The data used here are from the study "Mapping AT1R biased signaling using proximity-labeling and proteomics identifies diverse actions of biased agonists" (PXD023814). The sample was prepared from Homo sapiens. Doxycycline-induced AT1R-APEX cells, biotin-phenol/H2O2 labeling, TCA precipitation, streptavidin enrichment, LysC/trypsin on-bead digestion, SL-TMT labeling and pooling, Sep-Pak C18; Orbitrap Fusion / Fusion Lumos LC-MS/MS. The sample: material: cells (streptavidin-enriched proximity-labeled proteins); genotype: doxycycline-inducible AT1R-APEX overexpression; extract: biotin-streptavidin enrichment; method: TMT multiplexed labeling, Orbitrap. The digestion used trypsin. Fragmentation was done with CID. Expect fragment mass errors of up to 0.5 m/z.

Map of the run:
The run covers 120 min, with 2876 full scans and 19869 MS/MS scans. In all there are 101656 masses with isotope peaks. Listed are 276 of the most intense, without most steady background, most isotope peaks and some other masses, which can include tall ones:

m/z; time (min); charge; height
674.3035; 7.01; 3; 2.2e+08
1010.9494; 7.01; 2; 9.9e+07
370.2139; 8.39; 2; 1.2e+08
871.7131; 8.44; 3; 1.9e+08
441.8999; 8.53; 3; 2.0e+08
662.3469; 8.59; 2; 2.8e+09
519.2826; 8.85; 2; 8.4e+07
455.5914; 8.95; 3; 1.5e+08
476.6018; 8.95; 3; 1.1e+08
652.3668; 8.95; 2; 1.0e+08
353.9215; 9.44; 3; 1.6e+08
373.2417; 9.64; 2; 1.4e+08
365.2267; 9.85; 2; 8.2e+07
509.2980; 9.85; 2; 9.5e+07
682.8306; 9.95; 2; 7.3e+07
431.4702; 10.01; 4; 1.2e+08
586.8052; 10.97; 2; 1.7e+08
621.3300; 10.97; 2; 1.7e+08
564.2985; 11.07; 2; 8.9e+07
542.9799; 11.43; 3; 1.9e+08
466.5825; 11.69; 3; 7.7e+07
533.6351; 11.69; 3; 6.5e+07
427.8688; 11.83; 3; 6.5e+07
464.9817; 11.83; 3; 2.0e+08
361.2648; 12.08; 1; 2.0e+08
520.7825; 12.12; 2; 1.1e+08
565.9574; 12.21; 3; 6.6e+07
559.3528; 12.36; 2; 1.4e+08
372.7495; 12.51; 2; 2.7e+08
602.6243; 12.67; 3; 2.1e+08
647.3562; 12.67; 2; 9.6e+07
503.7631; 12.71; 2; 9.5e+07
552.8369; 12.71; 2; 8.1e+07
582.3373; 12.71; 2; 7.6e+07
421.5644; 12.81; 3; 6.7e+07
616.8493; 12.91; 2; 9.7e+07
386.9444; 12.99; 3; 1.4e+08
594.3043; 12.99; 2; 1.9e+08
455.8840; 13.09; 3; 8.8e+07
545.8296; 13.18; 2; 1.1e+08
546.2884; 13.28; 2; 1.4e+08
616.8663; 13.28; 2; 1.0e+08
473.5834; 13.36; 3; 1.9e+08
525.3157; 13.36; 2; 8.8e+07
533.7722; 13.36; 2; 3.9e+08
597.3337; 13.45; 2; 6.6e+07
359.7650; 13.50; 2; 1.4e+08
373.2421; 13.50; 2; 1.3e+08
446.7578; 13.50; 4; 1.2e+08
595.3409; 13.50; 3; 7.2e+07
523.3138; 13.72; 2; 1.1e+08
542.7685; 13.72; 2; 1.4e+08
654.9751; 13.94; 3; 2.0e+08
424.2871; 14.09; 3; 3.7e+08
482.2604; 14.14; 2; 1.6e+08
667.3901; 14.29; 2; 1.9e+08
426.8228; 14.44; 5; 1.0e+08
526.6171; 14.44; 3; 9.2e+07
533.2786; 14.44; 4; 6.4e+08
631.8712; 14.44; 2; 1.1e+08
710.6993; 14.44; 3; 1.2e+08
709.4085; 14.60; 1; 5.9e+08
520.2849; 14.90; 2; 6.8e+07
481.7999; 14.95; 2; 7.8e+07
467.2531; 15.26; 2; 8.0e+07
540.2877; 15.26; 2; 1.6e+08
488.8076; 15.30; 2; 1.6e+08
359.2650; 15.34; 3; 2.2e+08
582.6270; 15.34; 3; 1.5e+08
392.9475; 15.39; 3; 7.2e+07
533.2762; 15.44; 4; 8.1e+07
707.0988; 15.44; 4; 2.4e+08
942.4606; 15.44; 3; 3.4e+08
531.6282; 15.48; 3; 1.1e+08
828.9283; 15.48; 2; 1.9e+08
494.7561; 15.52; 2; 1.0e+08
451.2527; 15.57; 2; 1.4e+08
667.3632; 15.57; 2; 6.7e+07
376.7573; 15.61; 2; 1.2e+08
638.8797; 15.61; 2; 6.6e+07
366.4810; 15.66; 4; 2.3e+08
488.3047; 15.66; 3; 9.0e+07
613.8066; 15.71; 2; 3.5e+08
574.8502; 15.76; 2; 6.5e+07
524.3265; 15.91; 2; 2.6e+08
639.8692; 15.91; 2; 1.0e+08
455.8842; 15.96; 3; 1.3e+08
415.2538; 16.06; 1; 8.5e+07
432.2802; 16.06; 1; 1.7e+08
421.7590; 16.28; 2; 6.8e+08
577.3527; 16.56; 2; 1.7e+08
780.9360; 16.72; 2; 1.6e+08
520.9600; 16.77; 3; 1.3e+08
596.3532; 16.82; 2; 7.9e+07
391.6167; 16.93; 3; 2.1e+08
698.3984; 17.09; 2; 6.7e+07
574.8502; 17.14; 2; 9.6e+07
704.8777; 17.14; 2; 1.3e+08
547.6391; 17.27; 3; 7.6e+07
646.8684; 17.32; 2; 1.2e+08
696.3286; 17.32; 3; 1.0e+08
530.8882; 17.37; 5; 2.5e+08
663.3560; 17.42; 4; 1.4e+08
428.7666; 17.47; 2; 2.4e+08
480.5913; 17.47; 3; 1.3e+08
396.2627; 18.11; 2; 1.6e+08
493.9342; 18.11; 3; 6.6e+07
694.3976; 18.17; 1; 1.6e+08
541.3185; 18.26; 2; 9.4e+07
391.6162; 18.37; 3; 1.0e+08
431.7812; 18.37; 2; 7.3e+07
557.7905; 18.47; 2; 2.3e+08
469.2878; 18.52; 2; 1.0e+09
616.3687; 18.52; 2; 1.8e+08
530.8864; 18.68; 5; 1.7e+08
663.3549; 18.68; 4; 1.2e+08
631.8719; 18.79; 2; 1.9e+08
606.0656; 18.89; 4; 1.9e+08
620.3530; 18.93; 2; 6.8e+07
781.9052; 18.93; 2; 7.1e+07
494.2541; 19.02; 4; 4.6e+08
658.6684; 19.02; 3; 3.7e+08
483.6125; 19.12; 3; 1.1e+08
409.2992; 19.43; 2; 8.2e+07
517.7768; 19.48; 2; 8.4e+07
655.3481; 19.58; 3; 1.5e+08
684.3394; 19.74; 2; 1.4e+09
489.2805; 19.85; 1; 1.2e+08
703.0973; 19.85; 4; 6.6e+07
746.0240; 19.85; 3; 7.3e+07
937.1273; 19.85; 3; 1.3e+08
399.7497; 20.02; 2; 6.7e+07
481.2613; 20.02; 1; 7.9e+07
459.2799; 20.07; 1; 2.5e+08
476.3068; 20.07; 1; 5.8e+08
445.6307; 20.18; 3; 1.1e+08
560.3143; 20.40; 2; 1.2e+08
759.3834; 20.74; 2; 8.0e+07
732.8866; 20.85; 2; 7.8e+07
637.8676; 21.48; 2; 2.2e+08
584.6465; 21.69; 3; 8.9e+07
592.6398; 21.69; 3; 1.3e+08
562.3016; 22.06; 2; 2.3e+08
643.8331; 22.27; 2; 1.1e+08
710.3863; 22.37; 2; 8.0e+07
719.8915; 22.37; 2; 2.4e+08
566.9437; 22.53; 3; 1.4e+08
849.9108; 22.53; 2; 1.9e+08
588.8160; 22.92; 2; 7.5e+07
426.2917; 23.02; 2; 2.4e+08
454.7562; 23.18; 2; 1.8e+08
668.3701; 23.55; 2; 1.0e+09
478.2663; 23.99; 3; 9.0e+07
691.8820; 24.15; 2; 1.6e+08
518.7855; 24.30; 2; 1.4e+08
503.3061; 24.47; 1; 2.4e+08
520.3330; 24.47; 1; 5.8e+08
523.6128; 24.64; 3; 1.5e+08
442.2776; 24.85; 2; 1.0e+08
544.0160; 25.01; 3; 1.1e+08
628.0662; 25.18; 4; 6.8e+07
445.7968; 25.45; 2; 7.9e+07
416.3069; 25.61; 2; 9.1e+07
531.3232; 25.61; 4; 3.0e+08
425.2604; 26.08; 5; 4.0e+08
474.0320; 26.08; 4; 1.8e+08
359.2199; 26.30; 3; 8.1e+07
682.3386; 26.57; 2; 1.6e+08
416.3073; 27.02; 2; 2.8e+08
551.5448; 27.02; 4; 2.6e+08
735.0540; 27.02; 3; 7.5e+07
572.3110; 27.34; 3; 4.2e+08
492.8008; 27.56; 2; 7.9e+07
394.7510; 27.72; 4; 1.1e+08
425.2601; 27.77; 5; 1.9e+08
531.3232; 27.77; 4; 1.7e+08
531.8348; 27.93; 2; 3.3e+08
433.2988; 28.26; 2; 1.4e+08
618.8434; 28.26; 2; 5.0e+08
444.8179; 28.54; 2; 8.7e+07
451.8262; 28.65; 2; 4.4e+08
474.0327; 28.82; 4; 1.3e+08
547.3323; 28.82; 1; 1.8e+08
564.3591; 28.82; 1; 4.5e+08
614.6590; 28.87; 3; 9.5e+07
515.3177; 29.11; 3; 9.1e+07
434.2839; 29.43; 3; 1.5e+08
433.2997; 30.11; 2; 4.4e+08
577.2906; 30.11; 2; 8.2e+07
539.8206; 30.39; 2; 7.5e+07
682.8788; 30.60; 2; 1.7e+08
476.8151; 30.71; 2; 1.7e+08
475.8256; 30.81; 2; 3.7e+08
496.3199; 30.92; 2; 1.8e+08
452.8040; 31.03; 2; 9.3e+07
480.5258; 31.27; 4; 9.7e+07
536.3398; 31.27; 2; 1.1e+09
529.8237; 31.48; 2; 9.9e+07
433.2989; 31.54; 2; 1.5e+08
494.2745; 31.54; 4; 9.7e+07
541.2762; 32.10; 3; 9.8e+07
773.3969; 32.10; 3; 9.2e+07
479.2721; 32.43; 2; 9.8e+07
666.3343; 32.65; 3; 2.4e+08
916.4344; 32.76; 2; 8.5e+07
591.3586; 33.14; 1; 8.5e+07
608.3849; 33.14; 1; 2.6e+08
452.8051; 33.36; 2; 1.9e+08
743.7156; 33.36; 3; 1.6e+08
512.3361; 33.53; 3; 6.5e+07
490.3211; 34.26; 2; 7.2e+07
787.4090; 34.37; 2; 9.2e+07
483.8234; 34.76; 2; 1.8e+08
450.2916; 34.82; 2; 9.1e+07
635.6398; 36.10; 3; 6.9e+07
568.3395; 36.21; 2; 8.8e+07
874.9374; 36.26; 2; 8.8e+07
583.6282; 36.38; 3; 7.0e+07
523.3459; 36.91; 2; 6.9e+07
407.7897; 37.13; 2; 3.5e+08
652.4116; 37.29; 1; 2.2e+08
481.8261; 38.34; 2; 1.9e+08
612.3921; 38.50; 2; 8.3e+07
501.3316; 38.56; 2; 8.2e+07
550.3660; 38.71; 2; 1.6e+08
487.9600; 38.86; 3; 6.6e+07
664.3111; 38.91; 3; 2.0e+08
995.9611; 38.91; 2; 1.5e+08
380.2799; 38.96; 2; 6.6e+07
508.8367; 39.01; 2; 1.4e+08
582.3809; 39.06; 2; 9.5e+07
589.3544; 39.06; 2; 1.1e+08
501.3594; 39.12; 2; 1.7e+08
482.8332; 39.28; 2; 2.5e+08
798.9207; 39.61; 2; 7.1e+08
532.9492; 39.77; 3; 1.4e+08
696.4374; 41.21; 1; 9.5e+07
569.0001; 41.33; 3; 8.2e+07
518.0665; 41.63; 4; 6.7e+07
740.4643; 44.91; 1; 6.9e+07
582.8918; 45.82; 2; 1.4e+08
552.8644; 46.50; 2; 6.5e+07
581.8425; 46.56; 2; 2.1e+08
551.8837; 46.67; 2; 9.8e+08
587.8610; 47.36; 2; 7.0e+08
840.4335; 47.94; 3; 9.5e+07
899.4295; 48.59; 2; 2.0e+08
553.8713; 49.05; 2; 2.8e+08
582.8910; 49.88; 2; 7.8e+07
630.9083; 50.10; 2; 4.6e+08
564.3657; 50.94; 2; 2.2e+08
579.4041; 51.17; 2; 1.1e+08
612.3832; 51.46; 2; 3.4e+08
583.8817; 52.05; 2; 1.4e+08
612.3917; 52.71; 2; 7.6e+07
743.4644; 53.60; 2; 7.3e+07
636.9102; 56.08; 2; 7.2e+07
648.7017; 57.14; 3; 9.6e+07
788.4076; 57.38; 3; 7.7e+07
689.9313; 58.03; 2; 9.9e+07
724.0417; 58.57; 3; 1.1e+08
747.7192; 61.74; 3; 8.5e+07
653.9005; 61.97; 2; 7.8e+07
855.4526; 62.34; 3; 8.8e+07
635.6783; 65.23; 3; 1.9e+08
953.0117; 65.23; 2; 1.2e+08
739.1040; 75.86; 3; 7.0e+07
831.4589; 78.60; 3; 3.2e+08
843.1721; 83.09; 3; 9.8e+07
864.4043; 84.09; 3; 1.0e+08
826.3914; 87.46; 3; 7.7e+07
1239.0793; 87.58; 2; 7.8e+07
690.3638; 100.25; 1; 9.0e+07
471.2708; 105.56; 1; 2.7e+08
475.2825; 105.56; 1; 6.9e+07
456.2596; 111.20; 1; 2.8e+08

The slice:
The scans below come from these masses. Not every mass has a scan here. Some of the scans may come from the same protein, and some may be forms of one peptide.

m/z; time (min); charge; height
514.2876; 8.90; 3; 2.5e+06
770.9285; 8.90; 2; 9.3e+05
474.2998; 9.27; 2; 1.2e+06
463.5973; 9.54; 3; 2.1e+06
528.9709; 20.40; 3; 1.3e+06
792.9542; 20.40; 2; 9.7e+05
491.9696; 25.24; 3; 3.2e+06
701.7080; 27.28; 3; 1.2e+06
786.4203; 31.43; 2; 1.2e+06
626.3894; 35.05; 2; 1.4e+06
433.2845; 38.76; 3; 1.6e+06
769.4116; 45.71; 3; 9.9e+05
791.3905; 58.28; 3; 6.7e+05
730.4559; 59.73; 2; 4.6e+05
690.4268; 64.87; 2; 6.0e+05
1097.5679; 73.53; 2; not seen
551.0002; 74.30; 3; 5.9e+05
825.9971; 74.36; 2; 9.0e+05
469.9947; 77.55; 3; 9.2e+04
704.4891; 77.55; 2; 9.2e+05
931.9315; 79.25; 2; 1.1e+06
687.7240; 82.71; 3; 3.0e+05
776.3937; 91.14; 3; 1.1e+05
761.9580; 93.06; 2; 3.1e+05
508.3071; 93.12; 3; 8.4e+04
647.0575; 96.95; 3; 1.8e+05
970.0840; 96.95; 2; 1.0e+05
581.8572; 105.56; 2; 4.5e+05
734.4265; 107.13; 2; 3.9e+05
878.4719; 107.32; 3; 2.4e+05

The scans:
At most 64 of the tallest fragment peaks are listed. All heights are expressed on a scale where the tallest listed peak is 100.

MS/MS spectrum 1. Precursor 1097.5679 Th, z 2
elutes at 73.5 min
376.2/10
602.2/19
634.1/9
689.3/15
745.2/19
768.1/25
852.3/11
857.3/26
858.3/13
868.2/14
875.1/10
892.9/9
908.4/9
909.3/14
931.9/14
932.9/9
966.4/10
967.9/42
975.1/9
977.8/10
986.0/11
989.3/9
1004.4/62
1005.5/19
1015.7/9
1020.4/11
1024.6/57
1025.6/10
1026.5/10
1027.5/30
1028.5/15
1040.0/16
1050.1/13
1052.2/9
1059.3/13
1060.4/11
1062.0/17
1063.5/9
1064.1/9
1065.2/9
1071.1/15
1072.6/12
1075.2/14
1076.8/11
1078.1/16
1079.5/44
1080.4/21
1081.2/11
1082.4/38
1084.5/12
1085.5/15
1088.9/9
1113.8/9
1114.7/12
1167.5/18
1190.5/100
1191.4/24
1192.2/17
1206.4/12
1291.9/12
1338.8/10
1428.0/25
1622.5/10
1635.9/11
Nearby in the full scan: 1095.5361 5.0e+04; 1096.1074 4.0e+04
Identified fragments: 602.2 a4; 857.3 b6; 858.3 b6 13C; 1004.4 y9; 1005.5 y9 13C; 1027.5 b8; 1028.5 b8 13C; 1167.5 y10; 1190.5 b9; 1191.4 b9 13C
Candidate: (+229.16)-LDN(+0.98)GQVGLYPANYVEAIQ
P(correct): 0.50
Not ruled out: nothing close
Protein: Protein kinase C and casein kinase substrate in neurons protein 2 (PACSIN2, Q9UNF0), if the peptide is right

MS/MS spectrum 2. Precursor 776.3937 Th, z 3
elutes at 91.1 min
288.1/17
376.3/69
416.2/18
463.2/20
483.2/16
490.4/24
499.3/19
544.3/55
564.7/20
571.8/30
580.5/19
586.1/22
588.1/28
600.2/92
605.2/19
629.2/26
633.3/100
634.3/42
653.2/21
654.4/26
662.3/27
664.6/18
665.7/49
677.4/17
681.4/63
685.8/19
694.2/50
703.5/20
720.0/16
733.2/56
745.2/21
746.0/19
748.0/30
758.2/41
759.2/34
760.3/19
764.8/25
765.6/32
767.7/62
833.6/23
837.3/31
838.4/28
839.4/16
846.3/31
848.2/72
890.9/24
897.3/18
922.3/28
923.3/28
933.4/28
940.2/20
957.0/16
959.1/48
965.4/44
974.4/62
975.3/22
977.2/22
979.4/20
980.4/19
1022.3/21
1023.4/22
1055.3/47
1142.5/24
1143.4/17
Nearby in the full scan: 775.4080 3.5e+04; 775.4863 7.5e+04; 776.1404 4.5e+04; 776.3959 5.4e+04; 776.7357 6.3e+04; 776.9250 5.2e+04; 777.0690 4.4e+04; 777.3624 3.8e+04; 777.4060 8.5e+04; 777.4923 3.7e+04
Identified fragments: 288.1 y2; 483.2 y8++; 605.2 b3; 633.3 y5; 634.3 y5 13C; 653.2 b9++; 703.5 y12++; 837.3 y7; 848.2 b13++; 922.3 b6; 965.4 y8; 979.4 b7; 1022.3 y9; 1142.5 b8; 1143.4 b8 13C
Candidate: (+229.16)-PDYFAVGYYGQGFPTFLR
P(correct): 0.99
Not ruled out: nothing close
Protein: Dedicator of cytokinesis protein 1 (DOCK1, Q14185)

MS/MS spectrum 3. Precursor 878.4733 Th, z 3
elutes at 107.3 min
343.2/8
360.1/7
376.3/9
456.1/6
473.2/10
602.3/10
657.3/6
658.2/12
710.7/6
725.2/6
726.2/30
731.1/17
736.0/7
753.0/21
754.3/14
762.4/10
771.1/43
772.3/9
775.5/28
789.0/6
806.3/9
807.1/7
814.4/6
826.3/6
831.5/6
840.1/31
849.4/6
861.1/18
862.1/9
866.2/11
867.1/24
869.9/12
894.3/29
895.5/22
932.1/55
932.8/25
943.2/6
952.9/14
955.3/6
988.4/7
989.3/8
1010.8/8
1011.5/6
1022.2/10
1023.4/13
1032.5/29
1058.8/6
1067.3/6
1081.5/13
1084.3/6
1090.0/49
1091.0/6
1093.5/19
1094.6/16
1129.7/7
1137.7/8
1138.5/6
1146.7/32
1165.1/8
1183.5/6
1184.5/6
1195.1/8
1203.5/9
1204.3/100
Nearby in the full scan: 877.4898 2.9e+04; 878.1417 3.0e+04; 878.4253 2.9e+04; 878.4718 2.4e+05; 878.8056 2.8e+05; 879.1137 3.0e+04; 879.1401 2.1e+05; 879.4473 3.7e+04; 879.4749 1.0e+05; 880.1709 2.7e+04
Identified fragments: 360.1 y3; 473.2 y4; 602.3 y5; 658.2 b6; 726.2 y10++; 762.4 b12-NH3++ or b12-H2O++; 771.1 b12++; 775.5 y11++; 806.3 b13++; 840.1 y12++; 894.3 y7; 932.1 y14++; 955.3 b9; 988.4 y15++; 1032.5 y16++; 1084.3 b10; 1090.0 y17++; 1093.5 y9; 1094.6 y9 13C; 1137.7 b18++; 1183.5 b11; 1203.5 y19++
Candidate: NLDLDSIIAEVK(+229.16)AQYEEIANR
P(correct): 0.99
Not ruled out: nothing close
Protein: Keratin, type II cytoskeletal 5 (KRT5, P13647) (or a close relative), a common contaminant

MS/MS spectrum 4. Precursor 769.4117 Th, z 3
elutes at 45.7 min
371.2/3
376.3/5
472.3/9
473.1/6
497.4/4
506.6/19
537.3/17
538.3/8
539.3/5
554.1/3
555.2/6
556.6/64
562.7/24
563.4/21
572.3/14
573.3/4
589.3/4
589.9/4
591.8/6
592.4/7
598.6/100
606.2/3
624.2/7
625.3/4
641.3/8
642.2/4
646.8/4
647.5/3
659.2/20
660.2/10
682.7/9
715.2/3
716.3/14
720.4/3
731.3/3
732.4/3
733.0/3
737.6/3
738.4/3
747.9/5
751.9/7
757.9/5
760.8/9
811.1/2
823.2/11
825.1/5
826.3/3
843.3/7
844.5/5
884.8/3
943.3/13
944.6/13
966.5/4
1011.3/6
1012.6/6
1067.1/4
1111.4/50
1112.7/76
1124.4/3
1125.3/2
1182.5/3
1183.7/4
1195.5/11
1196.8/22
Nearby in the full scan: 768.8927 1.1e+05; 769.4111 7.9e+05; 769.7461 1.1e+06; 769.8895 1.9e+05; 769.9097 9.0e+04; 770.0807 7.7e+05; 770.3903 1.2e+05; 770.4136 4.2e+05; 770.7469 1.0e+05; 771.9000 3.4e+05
Identified fragments: 472.3 y8++; 555.2 b3-NH3; 556.6 y10++; 562.7 b9++; 572.3 b3; 573.3 b3 13C; 591.8 y11++; 598.6 b10++; 641.3 b4-H2O; 646.8 b11++; 659.2 b4; 660.2 b4 13C; 682.7 b12++; 731.3 y6; 732.4 y14++; 738.4 b5-H2O; 843.3 b6; 943.3 y8; 1011.3 b8; 1111.4 y10; 1124.4 b9; 1125.3 b9 13C; 1182.5 y11; 1195.5 b10
Candidate: (+229.16)-QDVSPSPALAPAPDSVEQLR
P(correct): 0.90
Not ruled out: nothing close
Protein: DENN domain-containing protein 1A (DENND1A, Q8TEH3)

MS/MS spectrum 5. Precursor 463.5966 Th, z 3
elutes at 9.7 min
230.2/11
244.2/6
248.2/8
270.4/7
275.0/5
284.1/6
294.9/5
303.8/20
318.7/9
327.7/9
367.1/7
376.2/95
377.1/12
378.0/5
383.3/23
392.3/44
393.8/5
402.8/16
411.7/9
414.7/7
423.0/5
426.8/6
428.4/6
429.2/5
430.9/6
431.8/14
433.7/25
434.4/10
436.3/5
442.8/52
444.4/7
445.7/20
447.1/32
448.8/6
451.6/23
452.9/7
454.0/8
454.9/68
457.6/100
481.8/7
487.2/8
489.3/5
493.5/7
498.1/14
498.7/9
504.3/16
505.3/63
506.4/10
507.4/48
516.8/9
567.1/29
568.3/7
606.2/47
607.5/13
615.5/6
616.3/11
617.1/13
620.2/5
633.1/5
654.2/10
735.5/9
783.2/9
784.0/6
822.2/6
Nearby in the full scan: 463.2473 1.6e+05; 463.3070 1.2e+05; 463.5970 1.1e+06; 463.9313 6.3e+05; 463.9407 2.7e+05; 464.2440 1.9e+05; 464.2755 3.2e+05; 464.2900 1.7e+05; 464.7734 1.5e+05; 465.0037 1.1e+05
Identified fragments: 303.8 y3++; 318.7 b4-H2O++; 327.7 b4++; 367.1 b1; 376.2 y1; 377.1 y1 13C; 383.3 b5-H2O++; 392.3 b5++; 411.7 y5++; 433.7 b6-H2O++; 442.8 b6++; 454.0 b2; 457.6 precursor-H2O+++; 487.2 y2-H2O; 505.3 y2; 506.4 y2 13C; 507.4 b7++; 567.1 b3; 568.3 b3 13C; 606.2 y3; 654.2 b4; 735.5 y4; 783.2 b5; 784.0 b5 13C
Candidate: (+229.16)-HSLSETEK(+229.16)
P(correct): 0.99
Not ruled out: nothing close
Protein: Natural cytotoxicity triggering receptor 3 ligand 1 (NCR3LG1, Q68D85)

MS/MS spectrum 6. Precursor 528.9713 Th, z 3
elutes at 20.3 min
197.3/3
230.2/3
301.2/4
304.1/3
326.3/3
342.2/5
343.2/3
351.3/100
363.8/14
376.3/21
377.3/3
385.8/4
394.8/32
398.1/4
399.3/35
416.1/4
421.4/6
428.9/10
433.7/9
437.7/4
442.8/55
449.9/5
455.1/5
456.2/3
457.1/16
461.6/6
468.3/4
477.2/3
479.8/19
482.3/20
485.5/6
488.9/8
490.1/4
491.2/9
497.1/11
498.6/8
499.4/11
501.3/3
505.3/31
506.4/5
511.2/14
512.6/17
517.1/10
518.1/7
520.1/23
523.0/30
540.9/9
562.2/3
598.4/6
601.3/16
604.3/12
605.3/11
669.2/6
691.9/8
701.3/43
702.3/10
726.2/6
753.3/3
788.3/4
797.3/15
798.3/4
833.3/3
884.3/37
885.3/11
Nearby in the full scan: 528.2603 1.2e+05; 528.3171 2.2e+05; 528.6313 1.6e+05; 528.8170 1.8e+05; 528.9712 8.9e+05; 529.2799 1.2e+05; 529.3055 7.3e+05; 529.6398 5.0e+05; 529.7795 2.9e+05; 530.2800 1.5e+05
Identified fragments: 301.2 b1; 351.3 y4++; 363.8 b6++; 376.3 y1; 377.3 y1 13C; 394.8 y5++; 399.3 b7++; 433.7 b8-H2O++; 442.8 b8++; 482.3 b9-H2O++; 491.2 b9++; 505.3 y2; 506.4 y2 13C; 523.0 precursor-H2O+++; 540.9 b10++; 604.3 y3; 669.2 b5; 701.3 y4; 702.3 y4 13C; 726.2 b6; 788.3 y5; 797.3 b7; 798.3 b7 13C; 884.3 b8; 885.3 b8 13C
Candidate: (+229.16)-AAPEAGASPVEK(+229.16)
P(correct): 0.99
Not ruled out: nothing close
Protein: Myristoylated alanine-rich C-kinase substrate (MARCKS, P29966)

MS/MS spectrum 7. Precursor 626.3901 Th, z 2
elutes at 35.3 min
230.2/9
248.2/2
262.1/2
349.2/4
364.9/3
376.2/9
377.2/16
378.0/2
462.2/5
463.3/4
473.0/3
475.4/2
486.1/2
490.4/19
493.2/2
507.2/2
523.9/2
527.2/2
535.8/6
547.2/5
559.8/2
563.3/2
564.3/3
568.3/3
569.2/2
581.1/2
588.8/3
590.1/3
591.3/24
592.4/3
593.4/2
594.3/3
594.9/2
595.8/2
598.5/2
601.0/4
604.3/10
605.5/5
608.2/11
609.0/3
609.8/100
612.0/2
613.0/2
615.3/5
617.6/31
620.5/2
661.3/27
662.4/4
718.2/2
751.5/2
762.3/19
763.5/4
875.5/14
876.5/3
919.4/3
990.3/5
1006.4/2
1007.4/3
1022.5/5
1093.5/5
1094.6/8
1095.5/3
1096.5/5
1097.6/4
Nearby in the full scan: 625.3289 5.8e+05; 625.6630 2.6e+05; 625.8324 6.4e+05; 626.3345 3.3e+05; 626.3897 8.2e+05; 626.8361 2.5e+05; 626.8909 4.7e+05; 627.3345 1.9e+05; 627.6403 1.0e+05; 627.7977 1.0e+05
Identified fragments: 349.2 a1; 376.2 y1; 377.2 b1; 378.0 b1 13C; 462.2 a2; 463.3 y2; 490.4 b2; 547.2 y3-NH3; 563.3 a3; 564.3 y3; 591.3 b3; 592.4 b3 13C; 617.6 precursor-H2O++; 661.3 y4; 662.4 y4 13C; 762.3 y5; 763.5 y5 13C; 875.5 y6; 876.5 b6
Candidate: (+229.16)-FITPTSK(+229.16)
P(correct): 0.95
Not ruled out: nothing close
Protein: Syntaxin-binding protein 3 (STXBP3, O00186)

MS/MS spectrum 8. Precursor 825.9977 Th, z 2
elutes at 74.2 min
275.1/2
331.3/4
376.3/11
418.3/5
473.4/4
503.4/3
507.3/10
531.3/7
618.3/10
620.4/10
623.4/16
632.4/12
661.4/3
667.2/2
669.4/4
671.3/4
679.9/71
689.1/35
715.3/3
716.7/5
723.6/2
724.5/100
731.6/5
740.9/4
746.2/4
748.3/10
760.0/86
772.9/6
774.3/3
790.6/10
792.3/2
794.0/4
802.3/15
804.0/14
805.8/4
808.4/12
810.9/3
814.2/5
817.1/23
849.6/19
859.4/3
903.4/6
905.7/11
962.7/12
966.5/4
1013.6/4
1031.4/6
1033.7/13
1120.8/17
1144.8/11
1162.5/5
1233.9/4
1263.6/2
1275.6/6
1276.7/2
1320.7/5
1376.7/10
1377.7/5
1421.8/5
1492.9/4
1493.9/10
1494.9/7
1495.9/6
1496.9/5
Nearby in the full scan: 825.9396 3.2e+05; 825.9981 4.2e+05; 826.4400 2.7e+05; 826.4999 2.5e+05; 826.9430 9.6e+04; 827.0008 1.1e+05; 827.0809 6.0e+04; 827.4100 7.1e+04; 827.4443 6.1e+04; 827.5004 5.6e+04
Identified fragments: 331.3 b1; 376.3 y1; 418.3 b2; 503.4 a3; 507.3 y2; 531.3 b3; 618.3 b4; 620.4 y3; 671.3 b5-H2O; 689.1 b5; 748.3 y4; 802.3 b6; 817.1 precursor-H2O++; 849.6 y5; 903.4 b7; 962.7 y6; 1013.6 b8-H2O; 1031.4 b8; 1033.7 y7; 1120.8 y8; 1144.8 b9; 1233.9 y9; 1275.6 b10; 1276.7 b10 13C; 1320.7 y10
Candidate: (+229.16)-TSLSALTQLMK(+229.16)
P(correct): 0.99
Not ruled out: nothing close
Protein: Syntaxin-binding protein 3 (STXBP3, O00186)

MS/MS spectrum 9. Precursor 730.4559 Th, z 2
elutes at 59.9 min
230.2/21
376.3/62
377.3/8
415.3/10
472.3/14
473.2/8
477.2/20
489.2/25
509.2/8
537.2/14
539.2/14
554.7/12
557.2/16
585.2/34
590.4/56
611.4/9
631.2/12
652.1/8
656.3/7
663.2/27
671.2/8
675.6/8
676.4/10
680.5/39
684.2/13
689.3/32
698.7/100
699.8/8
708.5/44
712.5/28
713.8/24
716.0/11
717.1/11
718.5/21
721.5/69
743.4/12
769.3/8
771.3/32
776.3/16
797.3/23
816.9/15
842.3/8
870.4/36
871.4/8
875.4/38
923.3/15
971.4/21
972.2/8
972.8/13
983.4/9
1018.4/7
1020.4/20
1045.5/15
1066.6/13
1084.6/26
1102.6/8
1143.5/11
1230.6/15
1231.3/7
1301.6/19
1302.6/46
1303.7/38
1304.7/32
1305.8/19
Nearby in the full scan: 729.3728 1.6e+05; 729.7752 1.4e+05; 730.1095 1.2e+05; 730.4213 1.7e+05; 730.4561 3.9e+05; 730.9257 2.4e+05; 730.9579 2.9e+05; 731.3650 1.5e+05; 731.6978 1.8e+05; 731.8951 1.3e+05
Identified fragments: 376.3 y1; 377.3 y1 13C; 415.3 b2; 472.3 b3 or y2-NH3; 489.2 y2; 557.2 a4; 585.2 b4; 590.4 y3; 689.3 y4; 721.5 precursor-H2O++; 771.3 b5; 870.4 b6; 871.4 b6 13C; 875.4 y5; 971.4 b7; 1045.5 y7; 1066.6 b8-H2O; 1084.6 b8
Candidate: (+229.16)-GQGLWVTLK(+229.16)
P(correct): 0.99
Not ruled out: nothing close
Protein: Dedicator of cytokinesis protein 1 (DOCK1, Q14185)

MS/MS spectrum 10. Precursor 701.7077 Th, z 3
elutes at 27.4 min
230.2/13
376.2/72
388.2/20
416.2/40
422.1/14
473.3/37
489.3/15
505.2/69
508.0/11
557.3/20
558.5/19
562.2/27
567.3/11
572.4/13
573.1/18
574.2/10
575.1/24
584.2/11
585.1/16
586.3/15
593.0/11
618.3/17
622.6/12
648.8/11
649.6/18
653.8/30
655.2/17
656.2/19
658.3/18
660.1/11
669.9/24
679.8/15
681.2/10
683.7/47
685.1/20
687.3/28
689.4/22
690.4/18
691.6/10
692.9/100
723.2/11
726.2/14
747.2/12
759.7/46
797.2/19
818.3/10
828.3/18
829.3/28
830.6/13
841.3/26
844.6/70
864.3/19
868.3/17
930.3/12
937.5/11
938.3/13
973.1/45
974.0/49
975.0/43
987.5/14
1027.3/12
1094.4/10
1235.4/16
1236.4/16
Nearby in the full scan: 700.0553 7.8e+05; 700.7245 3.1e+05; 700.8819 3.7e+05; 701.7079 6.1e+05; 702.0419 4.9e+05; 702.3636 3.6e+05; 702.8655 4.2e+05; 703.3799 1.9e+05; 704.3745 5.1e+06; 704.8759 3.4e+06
Identified fragments: 376.2 y1; 388.2 a2; 416.2 b2; 505.2 y8++; 584.2 b4; 618.3 y10++; 653.8 y11++; 655.2 b5; 689.4 y12++; 723.2 y4; 726.2 b6; 797.2 b7; 844.6 y16++; 864.3 b17++ or y6-NH3; 868.3 b8; 938.3 y7; 1094.4 b10; 1235.4 y10
Candidate: (+229.16)-GEPAAAAAPEAGASPVEK(+229.16), carrying a sodium ion in place of a proton (+21.982 Da) at an undetermined site
P(correct): 0.90
Not ruled out: nothing close
Protein: Myristoylated alanine-rich C-kinase substrate (MARCKS, P29966)

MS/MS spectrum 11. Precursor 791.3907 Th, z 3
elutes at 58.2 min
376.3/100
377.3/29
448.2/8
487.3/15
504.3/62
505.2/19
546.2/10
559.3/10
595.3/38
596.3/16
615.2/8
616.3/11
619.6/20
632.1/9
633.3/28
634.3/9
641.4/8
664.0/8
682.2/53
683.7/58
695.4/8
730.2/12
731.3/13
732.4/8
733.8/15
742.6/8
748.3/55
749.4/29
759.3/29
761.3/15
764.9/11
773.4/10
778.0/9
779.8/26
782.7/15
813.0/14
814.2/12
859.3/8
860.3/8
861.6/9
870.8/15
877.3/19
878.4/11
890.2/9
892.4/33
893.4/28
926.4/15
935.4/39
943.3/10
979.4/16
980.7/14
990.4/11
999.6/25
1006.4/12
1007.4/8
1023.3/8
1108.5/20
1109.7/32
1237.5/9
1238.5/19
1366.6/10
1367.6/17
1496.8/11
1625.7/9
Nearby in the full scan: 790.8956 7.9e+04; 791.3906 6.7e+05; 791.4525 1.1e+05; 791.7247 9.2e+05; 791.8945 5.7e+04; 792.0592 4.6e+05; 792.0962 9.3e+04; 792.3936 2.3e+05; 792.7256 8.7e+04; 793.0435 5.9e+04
Identified fragments: 376.3 y1; 377.3 y1 13C; 448.2 b2; 504.3 y2; 505.2 y2 13C; 595.3 b3; 596.3 b3 13C; 615.2 y3-H2O; 633.3 y3; 634.3 y3 13C; 682.2 b4; 683.7 b10++; 748.3 y4; 749.4 y4 13C; 761.3 b5-H2O; 813.0 b12++; 877.3 y5; 878.4 y5 13C; 892.4 b6; 935.4 b14++; 979.4 b7; 1006.4 y6; 1007.4 y6 13C; 1108.5 b8; 1237.5 b9; 1366.6 b10
Candidate: (+229.16)-FAFSPLSEEEEEDEQK(+229.16)
P(correct): 0.99
Not ruled out: nothing close
Protein: Transmembrane protein 87A (TMEM87A, Q8NBN3)

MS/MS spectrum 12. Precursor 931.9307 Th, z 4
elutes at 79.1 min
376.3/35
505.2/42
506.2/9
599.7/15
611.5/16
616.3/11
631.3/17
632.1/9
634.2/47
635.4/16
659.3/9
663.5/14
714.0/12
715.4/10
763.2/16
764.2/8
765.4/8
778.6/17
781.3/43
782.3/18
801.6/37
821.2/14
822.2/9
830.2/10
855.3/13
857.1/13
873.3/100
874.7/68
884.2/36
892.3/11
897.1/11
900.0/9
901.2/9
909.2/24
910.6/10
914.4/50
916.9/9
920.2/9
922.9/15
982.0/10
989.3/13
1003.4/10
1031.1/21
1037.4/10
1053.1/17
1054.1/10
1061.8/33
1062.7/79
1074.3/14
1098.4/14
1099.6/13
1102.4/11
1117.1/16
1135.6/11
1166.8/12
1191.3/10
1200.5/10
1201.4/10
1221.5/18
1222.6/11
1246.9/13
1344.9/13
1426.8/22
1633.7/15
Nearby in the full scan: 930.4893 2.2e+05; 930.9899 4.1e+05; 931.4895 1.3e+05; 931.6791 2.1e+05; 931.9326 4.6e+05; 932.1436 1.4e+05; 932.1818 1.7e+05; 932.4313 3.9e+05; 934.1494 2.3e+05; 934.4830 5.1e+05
Identified fragments: 376.3 y1; 505.2 y2; 506.2 y2 13C; 616.3 y3-H2O; 634.2 y3; 715.4 b4; 781.3 y4; 782.3 y4 13C; 801.6 y10++; 855.3 b6-H2O; 873.3 b6; 874.7 b13-H2O++; 884.2 b13++; 892.3 y5-NH3; 909.2 y5; 1003.4 b15-H2O++; 1037.4 y6; 1061.8 b16++; 1098.4 b8; 1102.4 y15++; 1135.6 b17++; 1166.8 y16++; 1200.5 b18++
Candidate: (+229.16)-ELDQGTPQYMENMEQVFEQC(+57.02)QQFEEK(+229.16) as its M+1 isotope
P(correct): 0.50
Not ruled out: (+229.16)-ELDQGTPQYMEN(+0.98)MEQVFEQC(+57.02)QQFEEK(+229.16) (0.20); (+229.16)-ELDQGTPQYMENMEQ(+0.98)VFEQC(+57.02)QQFEEK(+229.16) (0.05)
Protein: Protein kinase C and casein kinase substrate in neurons protein 2 (PACSIN2, Q9UNF0), if the peptide is right

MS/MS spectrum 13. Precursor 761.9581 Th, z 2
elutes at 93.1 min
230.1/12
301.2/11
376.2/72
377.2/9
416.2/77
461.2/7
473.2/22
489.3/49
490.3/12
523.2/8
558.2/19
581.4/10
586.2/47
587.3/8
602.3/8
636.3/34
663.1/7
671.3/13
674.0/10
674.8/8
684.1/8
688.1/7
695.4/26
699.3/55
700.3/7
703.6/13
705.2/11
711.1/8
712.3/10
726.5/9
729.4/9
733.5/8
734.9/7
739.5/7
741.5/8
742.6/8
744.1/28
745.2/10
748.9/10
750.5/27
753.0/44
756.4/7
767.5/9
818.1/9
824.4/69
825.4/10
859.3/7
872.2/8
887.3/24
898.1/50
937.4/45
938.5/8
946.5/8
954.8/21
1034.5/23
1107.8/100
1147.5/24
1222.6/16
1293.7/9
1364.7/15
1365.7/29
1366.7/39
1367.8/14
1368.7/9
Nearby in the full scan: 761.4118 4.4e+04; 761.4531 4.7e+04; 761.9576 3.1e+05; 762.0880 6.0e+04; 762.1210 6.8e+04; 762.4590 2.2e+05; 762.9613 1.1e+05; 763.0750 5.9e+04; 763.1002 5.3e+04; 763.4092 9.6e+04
Identified fragments: 301.2 b1; 376.2 y1; 377.2 y1 13C; 416.2 b2; 473.2 b3; 489.3 y2; 490.3 y2 13C; 558.2 a4; 586.2 b4; 587.3 b4 13C; 636.3 y3; 671.3 a5; 699.3 b5; 700.3 b5 13C; 753.0 precursor-H2O++; 756.4 b6; 767.5 y4; 824.4 y5; 825.4 y5 13C; 887.3 b7; 937.4 y6; 938.5 y6 13C; 1034.5 b8; 1107.8 y8; 1147.5 b9; 1222.6 y9
Candidate: (+229.16)-ADGLLGMFLK(+229.16)
P(correct): 0.99
Not ruled out: nothing close
Protein: ER membrane protein complex subunit 1 (EMC1, Q8N766)

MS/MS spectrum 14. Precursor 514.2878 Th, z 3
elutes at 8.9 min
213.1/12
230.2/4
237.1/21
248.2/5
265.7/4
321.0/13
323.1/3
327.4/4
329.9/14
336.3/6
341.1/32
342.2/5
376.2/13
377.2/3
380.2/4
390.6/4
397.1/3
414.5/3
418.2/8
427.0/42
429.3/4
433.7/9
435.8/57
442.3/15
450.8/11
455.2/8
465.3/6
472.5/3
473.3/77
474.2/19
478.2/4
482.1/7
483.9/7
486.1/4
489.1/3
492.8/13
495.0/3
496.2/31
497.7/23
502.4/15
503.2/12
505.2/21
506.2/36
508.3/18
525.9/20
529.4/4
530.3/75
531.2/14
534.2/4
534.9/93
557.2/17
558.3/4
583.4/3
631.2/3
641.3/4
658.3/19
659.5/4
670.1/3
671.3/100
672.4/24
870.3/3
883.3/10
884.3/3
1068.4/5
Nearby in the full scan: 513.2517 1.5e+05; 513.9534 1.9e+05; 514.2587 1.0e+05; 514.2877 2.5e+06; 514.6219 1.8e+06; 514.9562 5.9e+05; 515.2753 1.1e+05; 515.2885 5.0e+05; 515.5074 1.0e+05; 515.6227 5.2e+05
Identified fragments: 237.1 y2++; 265.7 y3++; 329.9 y4++; 376.2 y1; 377.2 y1 13C; 429.3 b2; 435.8 y6++; 442.3 b6++; 455.2 y2-H2O; 473.3 y2; 474.2 y2 13C; 492.8 y7++; 497.7 b7-H2O++ or b7-NH3++; 506.2 b7++; 508.3 precursor-H2O+++; 525.9 b8-H2O++; 530.3 y3; 531.2 y3 13C; 534.9 b8++; 557.2 b3 or y8++; 641.3 y4-NH3; 658.3 y4; 659.5 y4 13C; 671.3 b4; 672.4 b4 13C; 870.3 y6; 883.3 b6; 884.3 b6 13C; 1068.4 b8
Candidate: (+229.16)-QAQNPDQGPK(+229.16)
P(correct): 0.99
Not ruled out: nothing close
Protein: Adaptin ear-binding coat-associated protein 2 (NECAP2, Q9NVZ3)

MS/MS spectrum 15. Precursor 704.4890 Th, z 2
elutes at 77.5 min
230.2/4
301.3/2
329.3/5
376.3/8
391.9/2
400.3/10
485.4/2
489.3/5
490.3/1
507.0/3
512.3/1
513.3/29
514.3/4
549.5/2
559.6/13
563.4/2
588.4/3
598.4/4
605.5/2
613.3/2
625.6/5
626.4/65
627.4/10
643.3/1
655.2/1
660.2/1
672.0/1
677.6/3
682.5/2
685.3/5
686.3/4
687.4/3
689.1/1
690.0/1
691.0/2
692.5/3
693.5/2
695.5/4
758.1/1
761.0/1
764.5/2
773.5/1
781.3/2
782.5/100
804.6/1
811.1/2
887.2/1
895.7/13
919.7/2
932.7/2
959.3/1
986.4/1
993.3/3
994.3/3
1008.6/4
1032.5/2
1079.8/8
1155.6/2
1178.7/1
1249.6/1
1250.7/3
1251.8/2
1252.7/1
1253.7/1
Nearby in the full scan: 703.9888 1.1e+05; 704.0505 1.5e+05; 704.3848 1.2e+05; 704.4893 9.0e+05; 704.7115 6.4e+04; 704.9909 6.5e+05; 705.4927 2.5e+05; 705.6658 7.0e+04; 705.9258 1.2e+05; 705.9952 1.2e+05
Identified fragments: 301.3 a1; 329.3 b1; 376.3 y1; 400.3 b2; 485.4 a3; 489.3 y2; 490.3 y2 13C; 513.3 b3; 514.3 b3 13C; 588.4 y3; 598.4 a4; 626.4 b4; 627.4 b4 13C; 685.3 y4; 782.5 y5; 895.7 y6; 919.7 b7; 1008.6 y7; 1079.8 y8
Candidate: (+229.16)-VALLPPVLK(+229.16)
P(correct): 0.99
Not ruled out: nothing close
Protein: F-actin-uncapping protein LRRC16A (CARMIL1, Q5VZK9)

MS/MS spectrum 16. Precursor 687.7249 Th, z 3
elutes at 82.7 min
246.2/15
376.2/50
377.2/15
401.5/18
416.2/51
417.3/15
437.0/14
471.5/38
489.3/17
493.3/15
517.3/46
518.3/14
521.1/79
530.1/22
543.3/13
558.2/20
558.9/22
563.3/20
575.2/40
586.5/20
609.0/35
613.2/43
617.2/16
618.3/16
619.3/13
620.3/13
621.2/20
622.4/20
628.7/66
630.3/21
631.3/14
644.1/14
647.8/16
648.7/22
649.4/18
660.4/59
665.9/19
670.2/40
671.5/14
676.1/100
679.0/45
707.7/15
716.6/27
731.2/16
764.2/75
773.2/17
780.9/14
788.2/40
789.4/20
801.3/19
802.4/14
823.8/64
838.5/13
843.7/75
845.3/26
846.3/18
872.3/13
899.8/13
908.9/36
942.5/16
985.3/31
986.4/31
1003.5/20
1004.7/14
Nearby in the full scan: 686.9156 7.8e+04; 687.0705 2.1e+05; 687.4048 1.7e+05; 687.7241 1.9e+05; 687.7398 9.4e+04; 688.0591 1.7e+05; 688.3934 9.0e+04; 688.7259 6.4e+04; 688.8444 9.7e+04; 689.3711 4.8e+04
Identified fragments: 246.2 y2; 416.2 y4; 417.3 y4 13C; 517.3 y5; 518.3 y5 13C; 558.2 b9++; 609.0 b10++; 630.3 y6; 665.9 b12++; 716.6 b13++; 773.2 b14++; 788.2 y8; 789.4 y8 13C; 801.3 b5; 823.8 b15++; 845.3 y9; 846.3 y9 13C; 872.3 b6; 908.9 b17++; 1003.5 y11; 1004.7 y11 13C
Candidate: (+229.16)-LDMLVASVGTGGTITGIAR
P(correct): 0.99
Not ruled out: nothing close
Protein: Cystathionine beta-synthase (CBS, P35520)

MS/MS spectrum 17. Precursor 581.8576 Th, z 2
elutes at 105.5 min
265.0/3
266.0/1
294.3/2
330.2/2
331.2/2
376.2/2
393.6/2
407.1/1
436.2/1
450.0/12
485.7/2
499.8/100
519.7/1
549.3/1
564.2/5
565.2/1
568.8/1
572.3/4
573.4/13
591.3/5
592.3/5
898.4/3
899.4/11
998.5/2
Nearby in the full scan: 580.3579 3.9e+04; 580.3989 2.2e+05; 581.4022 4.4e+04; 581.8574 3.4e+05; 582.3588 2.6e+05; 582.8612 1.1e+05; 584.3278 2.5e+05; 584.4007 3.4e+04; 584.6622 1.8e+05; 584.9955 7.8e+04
Identified fragments: 265.0 y2; 450.0 a2; 572.3 y5; 591.3 b3; 898.4 b6
Candidate: (+229.16)-FTLPPLVF
P(correct): 0.40
Not ruled out: nothing close
Protein: Vacuolar protein sorting-associated protein 35 (VPS35, Q96QK1), if the peptide is right

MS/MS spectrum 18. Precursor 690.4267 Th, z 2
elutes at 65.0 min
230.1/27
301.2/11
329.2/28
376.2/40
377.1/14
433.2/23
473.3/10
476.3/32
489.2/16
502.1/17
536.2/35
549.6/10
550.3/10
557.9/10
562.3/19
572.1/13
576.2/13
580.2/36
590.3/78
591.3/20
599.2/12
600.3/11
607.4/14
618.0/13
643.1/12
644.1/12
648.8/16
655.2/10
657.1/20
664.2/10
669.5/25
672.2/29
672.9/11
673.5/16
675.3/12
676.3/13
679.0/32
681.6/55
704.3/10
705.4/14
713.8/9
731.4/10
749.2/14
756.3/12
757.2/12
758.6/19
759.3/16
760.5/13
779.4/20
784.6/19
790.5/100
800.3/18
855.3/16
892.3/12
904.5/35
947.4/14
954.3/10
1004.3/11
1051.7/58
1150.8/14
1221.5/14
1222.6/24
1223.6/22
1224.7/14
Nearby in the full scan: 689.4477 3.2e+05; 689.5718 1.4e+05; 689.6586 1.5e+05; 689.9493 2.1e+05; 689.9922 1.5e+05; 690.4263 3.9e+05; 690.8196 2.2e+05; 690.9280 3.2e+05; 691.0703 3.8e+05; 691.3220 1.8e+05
Identified fragments: 301.2 a1; 329.2 b1; 376.2 y1; 377.1 y1 13C; 433.2 y2; 476.3 b2; 562.3 a3 or y3-H2O; 580.2 y3; 590.3 b3; 591.3 b3 13C; 676.3 y4-NH3; 681.6 precursor-H2O++; 790.5 y5; 800.3 b5; 904.5 y6; 947.4 b6; 1051.7 y7
Candidate: (+229.16)-VFNPIFGK(+229.16)
P(correct): 0.98
Not ruled out: nothing close
Protein: ER membrane protein complex subunit 1 (EMC1, Q8N766)

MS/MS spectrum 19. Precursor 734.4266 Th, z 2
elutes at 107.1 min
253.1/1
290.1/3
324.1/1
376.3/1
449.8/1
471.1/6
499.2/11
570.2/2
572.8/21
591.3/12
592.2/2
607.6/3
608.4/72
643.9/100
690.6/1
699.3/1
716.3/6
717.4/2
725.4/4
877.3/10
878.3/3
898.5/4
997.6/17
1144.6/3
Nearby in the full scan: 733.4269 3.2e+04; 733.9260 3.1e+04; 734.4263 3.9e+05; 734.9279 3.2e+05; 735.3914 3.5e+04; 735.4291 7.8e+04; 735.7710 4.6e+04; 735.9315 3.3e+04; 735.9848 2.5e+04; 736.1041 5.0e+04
Identified fragments: 253.1 y2; 324.1 y3; 471.1 y4; 570.2 y5; 591.3 b3; 592.2 b3 13C; 725.4 precursor-H2O++; 877.3 y8; 878.3 y8 13C; 898.5 b6; 997.6 b7; 1144.6 b8
Candidate: (+229.16)-FTLPPLVFAAY
P(correct): 0.99
Not ruled out: nothing close
Protein: Vacuolar protein sorting-associated protein 35 (VPS35, Q96QK1)

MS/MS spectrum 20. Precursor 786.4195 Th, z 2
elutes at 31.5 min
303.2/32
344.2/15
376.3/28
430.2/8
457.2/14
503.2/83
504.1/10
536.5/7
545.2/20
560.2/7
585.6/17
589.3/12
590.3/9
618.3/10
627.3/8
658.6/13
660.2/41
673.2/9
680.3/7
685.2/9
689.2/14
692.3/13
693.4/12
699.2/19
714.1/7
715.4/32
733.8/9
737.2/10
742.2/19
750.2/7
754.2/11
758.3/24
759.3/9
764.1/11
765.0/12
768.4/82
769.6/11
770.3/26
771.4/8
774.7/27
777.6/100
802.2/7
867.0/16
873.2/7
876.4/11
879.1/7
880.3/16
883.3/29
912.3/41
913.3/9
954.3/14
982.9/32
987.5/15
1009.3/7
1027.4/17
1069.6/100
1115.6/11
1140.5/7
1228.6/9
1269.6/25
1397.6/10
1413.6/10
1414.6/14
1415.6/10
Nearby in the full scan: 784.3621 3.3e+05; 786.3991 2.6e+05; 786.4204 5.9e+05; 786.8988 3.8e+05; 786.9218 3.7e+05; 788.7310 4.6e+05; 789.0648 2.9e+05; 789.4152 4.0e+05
Identified fragments: 303.2 y2; 344.2 b1; 457.2 b2; 503.2 y4; 504.1 y4 13C; 618.3 y5; 689.2 y6; 699.2 b4; 770.3 b5; 771.4 b5 13C; 777.6 precursor-H2O++; 802.2 y7; 873.2 y8; 883.3 b6; 954.3 b7; 987.5 y9; 1069.6 b8; 1115.6 y10; 1140.5 b9; 1228.6 y11; 1269.6 b10; 1397.6 b11
Candidate: (+229.16)-NLQNAIADAEQR
P(correct): 0.99
Not ruled out: nothing close
Protein: Keratin, type II cytoskeletal 5 (KRT5, P13647) (or a close relative), a common contaminant

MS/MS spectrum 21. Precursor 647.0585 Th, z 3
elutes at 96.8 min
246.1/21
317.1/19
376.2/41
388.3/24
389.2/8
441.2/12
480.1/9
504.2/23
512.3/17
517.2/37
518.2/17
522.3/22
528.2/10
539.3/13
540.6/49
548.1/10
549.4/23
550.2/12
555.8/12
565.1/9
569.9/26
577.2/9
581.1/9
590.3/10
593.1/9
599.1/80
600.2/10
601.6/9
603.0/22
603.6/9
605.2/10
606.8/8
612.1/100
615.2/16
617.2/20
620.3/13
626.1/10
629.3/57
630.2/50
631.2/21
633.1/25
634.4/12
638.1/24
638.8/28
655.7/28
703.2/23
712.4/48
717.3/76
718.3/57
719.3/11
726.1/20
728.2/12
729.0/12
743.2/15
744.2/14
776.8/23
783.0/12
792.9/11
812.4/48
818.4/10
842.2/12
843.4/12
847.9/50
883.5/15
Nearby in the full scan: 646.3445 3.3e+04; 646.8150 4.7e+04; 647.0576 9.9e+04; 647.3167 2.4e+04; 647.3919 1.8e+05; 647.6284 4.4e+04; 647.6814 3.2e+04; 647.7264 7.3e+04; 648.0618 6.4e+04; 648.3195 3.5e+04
Identified fragments: 246.1 y2; 317.1 y3; 388.3 y4; 389.2 y4 13C; 517.2 y5; 518.2 y5 13C; 549.4 b8++; 599.1 b9++; 612.1 y12++; 712.4 b11++; 717.3 b4; 743.2 y7; 812.4 b13++; 847.9 b14++
Candidate: (+229.16)-QVLFPPSVVLLEAAAR
P(correct): 0.99
Not ruled out: nothing close
Protein: Protein phosphatase 1 regulatory subunit 16A (PPP1R16A, Q96I34)

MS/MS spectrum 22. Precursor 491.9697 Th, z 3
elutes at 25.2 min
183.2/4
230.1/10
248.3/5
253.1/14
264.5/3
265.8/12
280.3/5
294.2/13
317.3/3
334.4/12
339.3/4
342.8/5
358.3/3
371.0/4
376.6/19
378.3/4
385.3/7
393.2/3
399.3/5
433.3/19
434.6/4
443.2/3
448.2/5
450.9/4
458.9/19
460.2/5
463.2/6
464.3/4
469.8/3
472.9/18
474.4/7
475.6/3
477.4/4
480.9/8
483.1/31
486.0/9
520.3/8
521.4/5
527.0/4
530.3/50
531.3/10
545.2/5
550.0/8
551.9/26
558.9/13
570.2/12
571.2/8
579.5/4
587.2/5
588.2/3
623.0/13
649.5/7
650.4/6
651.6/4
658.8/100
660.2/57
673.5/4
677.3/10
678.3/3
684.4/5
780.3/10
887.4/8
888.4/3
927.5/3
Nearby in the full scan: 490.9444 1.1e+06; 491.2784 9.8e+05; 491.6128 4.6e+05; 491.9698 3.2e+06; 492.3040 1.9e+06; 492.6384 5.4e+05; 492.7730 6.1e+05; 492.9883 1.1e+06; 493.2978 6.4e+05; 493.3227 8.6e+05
Identified fragments: 265.8 y3++; 294.2 b3++; 317.3 b1; 339.3 y4++; 399.3 b5++; 433.3 y2; 472.9 b6++; 486.0 precursor-H2O+++; 530.3 y3; 531.3 y3 13C; 550.0 b8++; 579.5 y8++; 587.2 b3; 677.3 y4; 678.3 y4 13C; 684.4 b4; 887.4 y6; 888.4 y6 13C
Candidate: (+229.16)-SNRPIFPGK(+229.16)
P(correct): 0.99
Not ruled out: nothing close
Protein: Mitogen-activated protein kinase 1 (MAPK1, P28482) (or a close relative)

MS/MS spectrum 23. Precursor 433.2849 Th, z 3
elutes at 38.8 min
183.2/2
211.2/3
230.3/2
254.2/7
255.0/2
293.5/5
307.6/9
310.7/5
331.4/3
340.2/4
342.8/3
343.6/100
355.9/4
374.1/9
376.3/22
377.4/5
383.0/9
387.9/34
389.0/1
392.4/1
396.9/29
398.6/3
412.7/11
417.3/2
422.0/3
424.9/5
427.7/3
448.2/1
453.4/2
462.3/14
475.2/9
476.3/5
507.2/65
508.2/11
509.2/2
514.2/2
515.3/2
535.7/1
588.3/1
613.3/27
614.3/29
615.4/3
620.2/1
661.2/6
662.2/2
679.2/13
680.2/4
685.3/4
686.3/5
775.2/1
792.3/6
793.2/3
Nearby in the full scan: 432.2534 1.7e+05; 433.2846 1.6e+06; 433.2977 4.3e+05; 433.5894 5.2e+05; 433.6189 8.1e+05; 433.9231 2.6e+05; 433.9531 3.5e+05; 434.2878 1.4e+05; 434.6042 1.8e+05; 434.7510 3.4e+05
Identified fragments: 307.6 b3++; 343.6 y4++; 376.3 y1; 377.4 y1 13C; 412.7 b5++; 475.2 y2; 514.2 b2; 613.3 b3; 685.3 y4
Candidate: (+229.16)-HFVPLVK(+229.16)
P(correct): 0.95
Not ruled out: nothing close
Protein: Serine/threonine-protein phosphatase 2A 65 kDa regulatory subunit A alpha isoform (PPP2R1A, P30153)

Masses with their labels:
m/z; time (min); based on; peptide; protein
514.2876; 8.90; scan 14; (+229.16)-QAQNPDQGPK(+229.16); NECAP2
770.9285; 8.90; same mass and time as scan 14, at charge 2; (+229.16)-QAQNPDQGPK(+229.16); NECAP2
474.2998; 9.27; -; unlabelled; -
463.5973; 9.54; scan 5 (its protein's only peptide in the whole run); (+229.16)-HSLSETEK(+229.16); NCR3LG1 (rests on one peptide)
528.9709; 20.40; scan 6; (+229.16)-AAPEAGASPVEK(+229.16); MARCKS
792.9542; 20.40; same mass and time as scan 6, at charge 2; (+229.16)-AAPEAGASPVEK(+229.16); MARCKS
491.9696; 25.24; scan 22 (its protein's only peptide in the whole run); (+229.16)-SNRPIFPGK(+229.16); MAPK1 (or a close relative) (rests on one peptide)
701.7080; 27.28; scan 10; (+229.16)-GEPAAAAAPEAGASPVEK(+229.16), carrying a sodium ion in place of a proton (+21.982 Da) at an undetermined site; MARCKS
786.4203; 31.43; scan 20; (+229.16)-NLQNAIADAEQR; KRT5 (or a close relative), a contaminant
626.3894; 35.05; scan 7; (+229.16)-FITPTSK(+229.16); STXBP3
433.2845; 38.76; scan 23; (+229.16)-HFVPLVK(+229.16); PPP2R1A
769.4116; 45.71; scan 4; (+229.16)-QDVSPSPALAPAPDSVEQLR; DENND1A
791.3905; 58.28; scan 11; (+229.16)-FAFSPLSEEEEEDEQK(+229.16); TMEM87A
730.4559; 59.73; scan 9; (+229.16)-GQGLWVTLK(+229.16); DOCK1
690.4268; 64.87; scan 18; (+229.16)-VFNPIFGK(+229.16); EMC1
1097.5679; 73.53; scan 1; (+229.16)-LDN(+0.98)GQVGLYPANYVEAIQ (uncertain); PACSIN2, if the peptide is right
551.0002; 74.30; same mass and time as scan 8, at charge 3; (+229.16)-TSLSALTQLMK(+229.16); STXBP3
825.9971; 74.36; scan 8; (+229.16)-TSLSALTQLMK(+229.16); STXBP3
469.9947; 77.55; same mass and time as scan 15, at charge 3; (+229.16)-VALLPPVLK(+229.16); CARMIL1
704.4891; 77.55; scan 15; (+229.16)-VALLPPVLK(+229.16); CARMIL1
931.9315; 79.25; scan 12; (+229.16)-ELDQGTPQYMENMEQVFEQC(+57.02)QQFEEK(+229.16) as its M+1 isotope (uncertain); PACSIN2, if the peptide is right
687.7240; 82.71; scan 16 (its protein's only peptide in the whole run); (+229.16)-LDMLVASVGTGGTITGIAR; CBS (rests on one peptide)
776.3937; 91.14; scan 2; (+229.16)-PDYFAVGYYGQGFPTFLR; DOCK1
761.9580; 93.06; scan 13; (+229.16)-ADGLLGMFLK(+229.16); EMC1
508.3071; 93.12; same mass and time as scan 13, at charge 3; (+229.16)-ADGLLGMFLK(+229.16); EMC1
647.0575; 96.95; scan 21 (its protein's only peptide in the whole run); (+229.16)-QVLFPPSVVLLEAAAR; PPP1R16A (rests on one peptide)
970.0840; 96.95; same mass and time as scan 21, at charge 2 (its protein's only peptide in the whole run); (+229.16)-QVLFPPSVVLLEAAAR; PPP1R16A (rests on one peptide)
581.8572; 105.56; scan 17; (+229.16)-FTLPPLVF (only a guess); VPS35, if the peptide is right
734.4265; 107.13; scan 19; (+229.16)-FTLPPLVFAAY; VPS35
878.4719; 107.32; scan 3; NLDLDSIIAEVK(+229.16)AQYEEIANR; KRT5 (or a close relative), a contaminant

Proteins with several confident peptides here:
- Scans 2 and 9: 2 peptides of Dedicator of cytokinesis protein 1 (DOCK1, Q14185). These scans cover residues 378-386 and 1336-1353 of its 1865 residues.
- Scans 3 and 20: 2 peptides of Keratin, type II cytoskeletal 5 (KRT5, P13647), a common contaminant. These scans cover residues 332-352 and 409-420 of its 590 residues.
- Scans 6 and 10: 2 peptides of Myristoylated alanine-rich C-kinase substrate (MARCKS, P29966). These scans cover residues 88-105 of its 332 residues.
- Scans 7 and 8: 2 peptides of Syntaxin-binding protein 3 (STXBP3, O00186). These scans cover residues 80-86 and 322-332 of its 592 residues.
- Scans 13 and 18: 2 peptides of ER membrane protein complex subunit 1 (EMC1, Q8N766). These scans cover residues 477-486 and 603-610 of its 993 residues.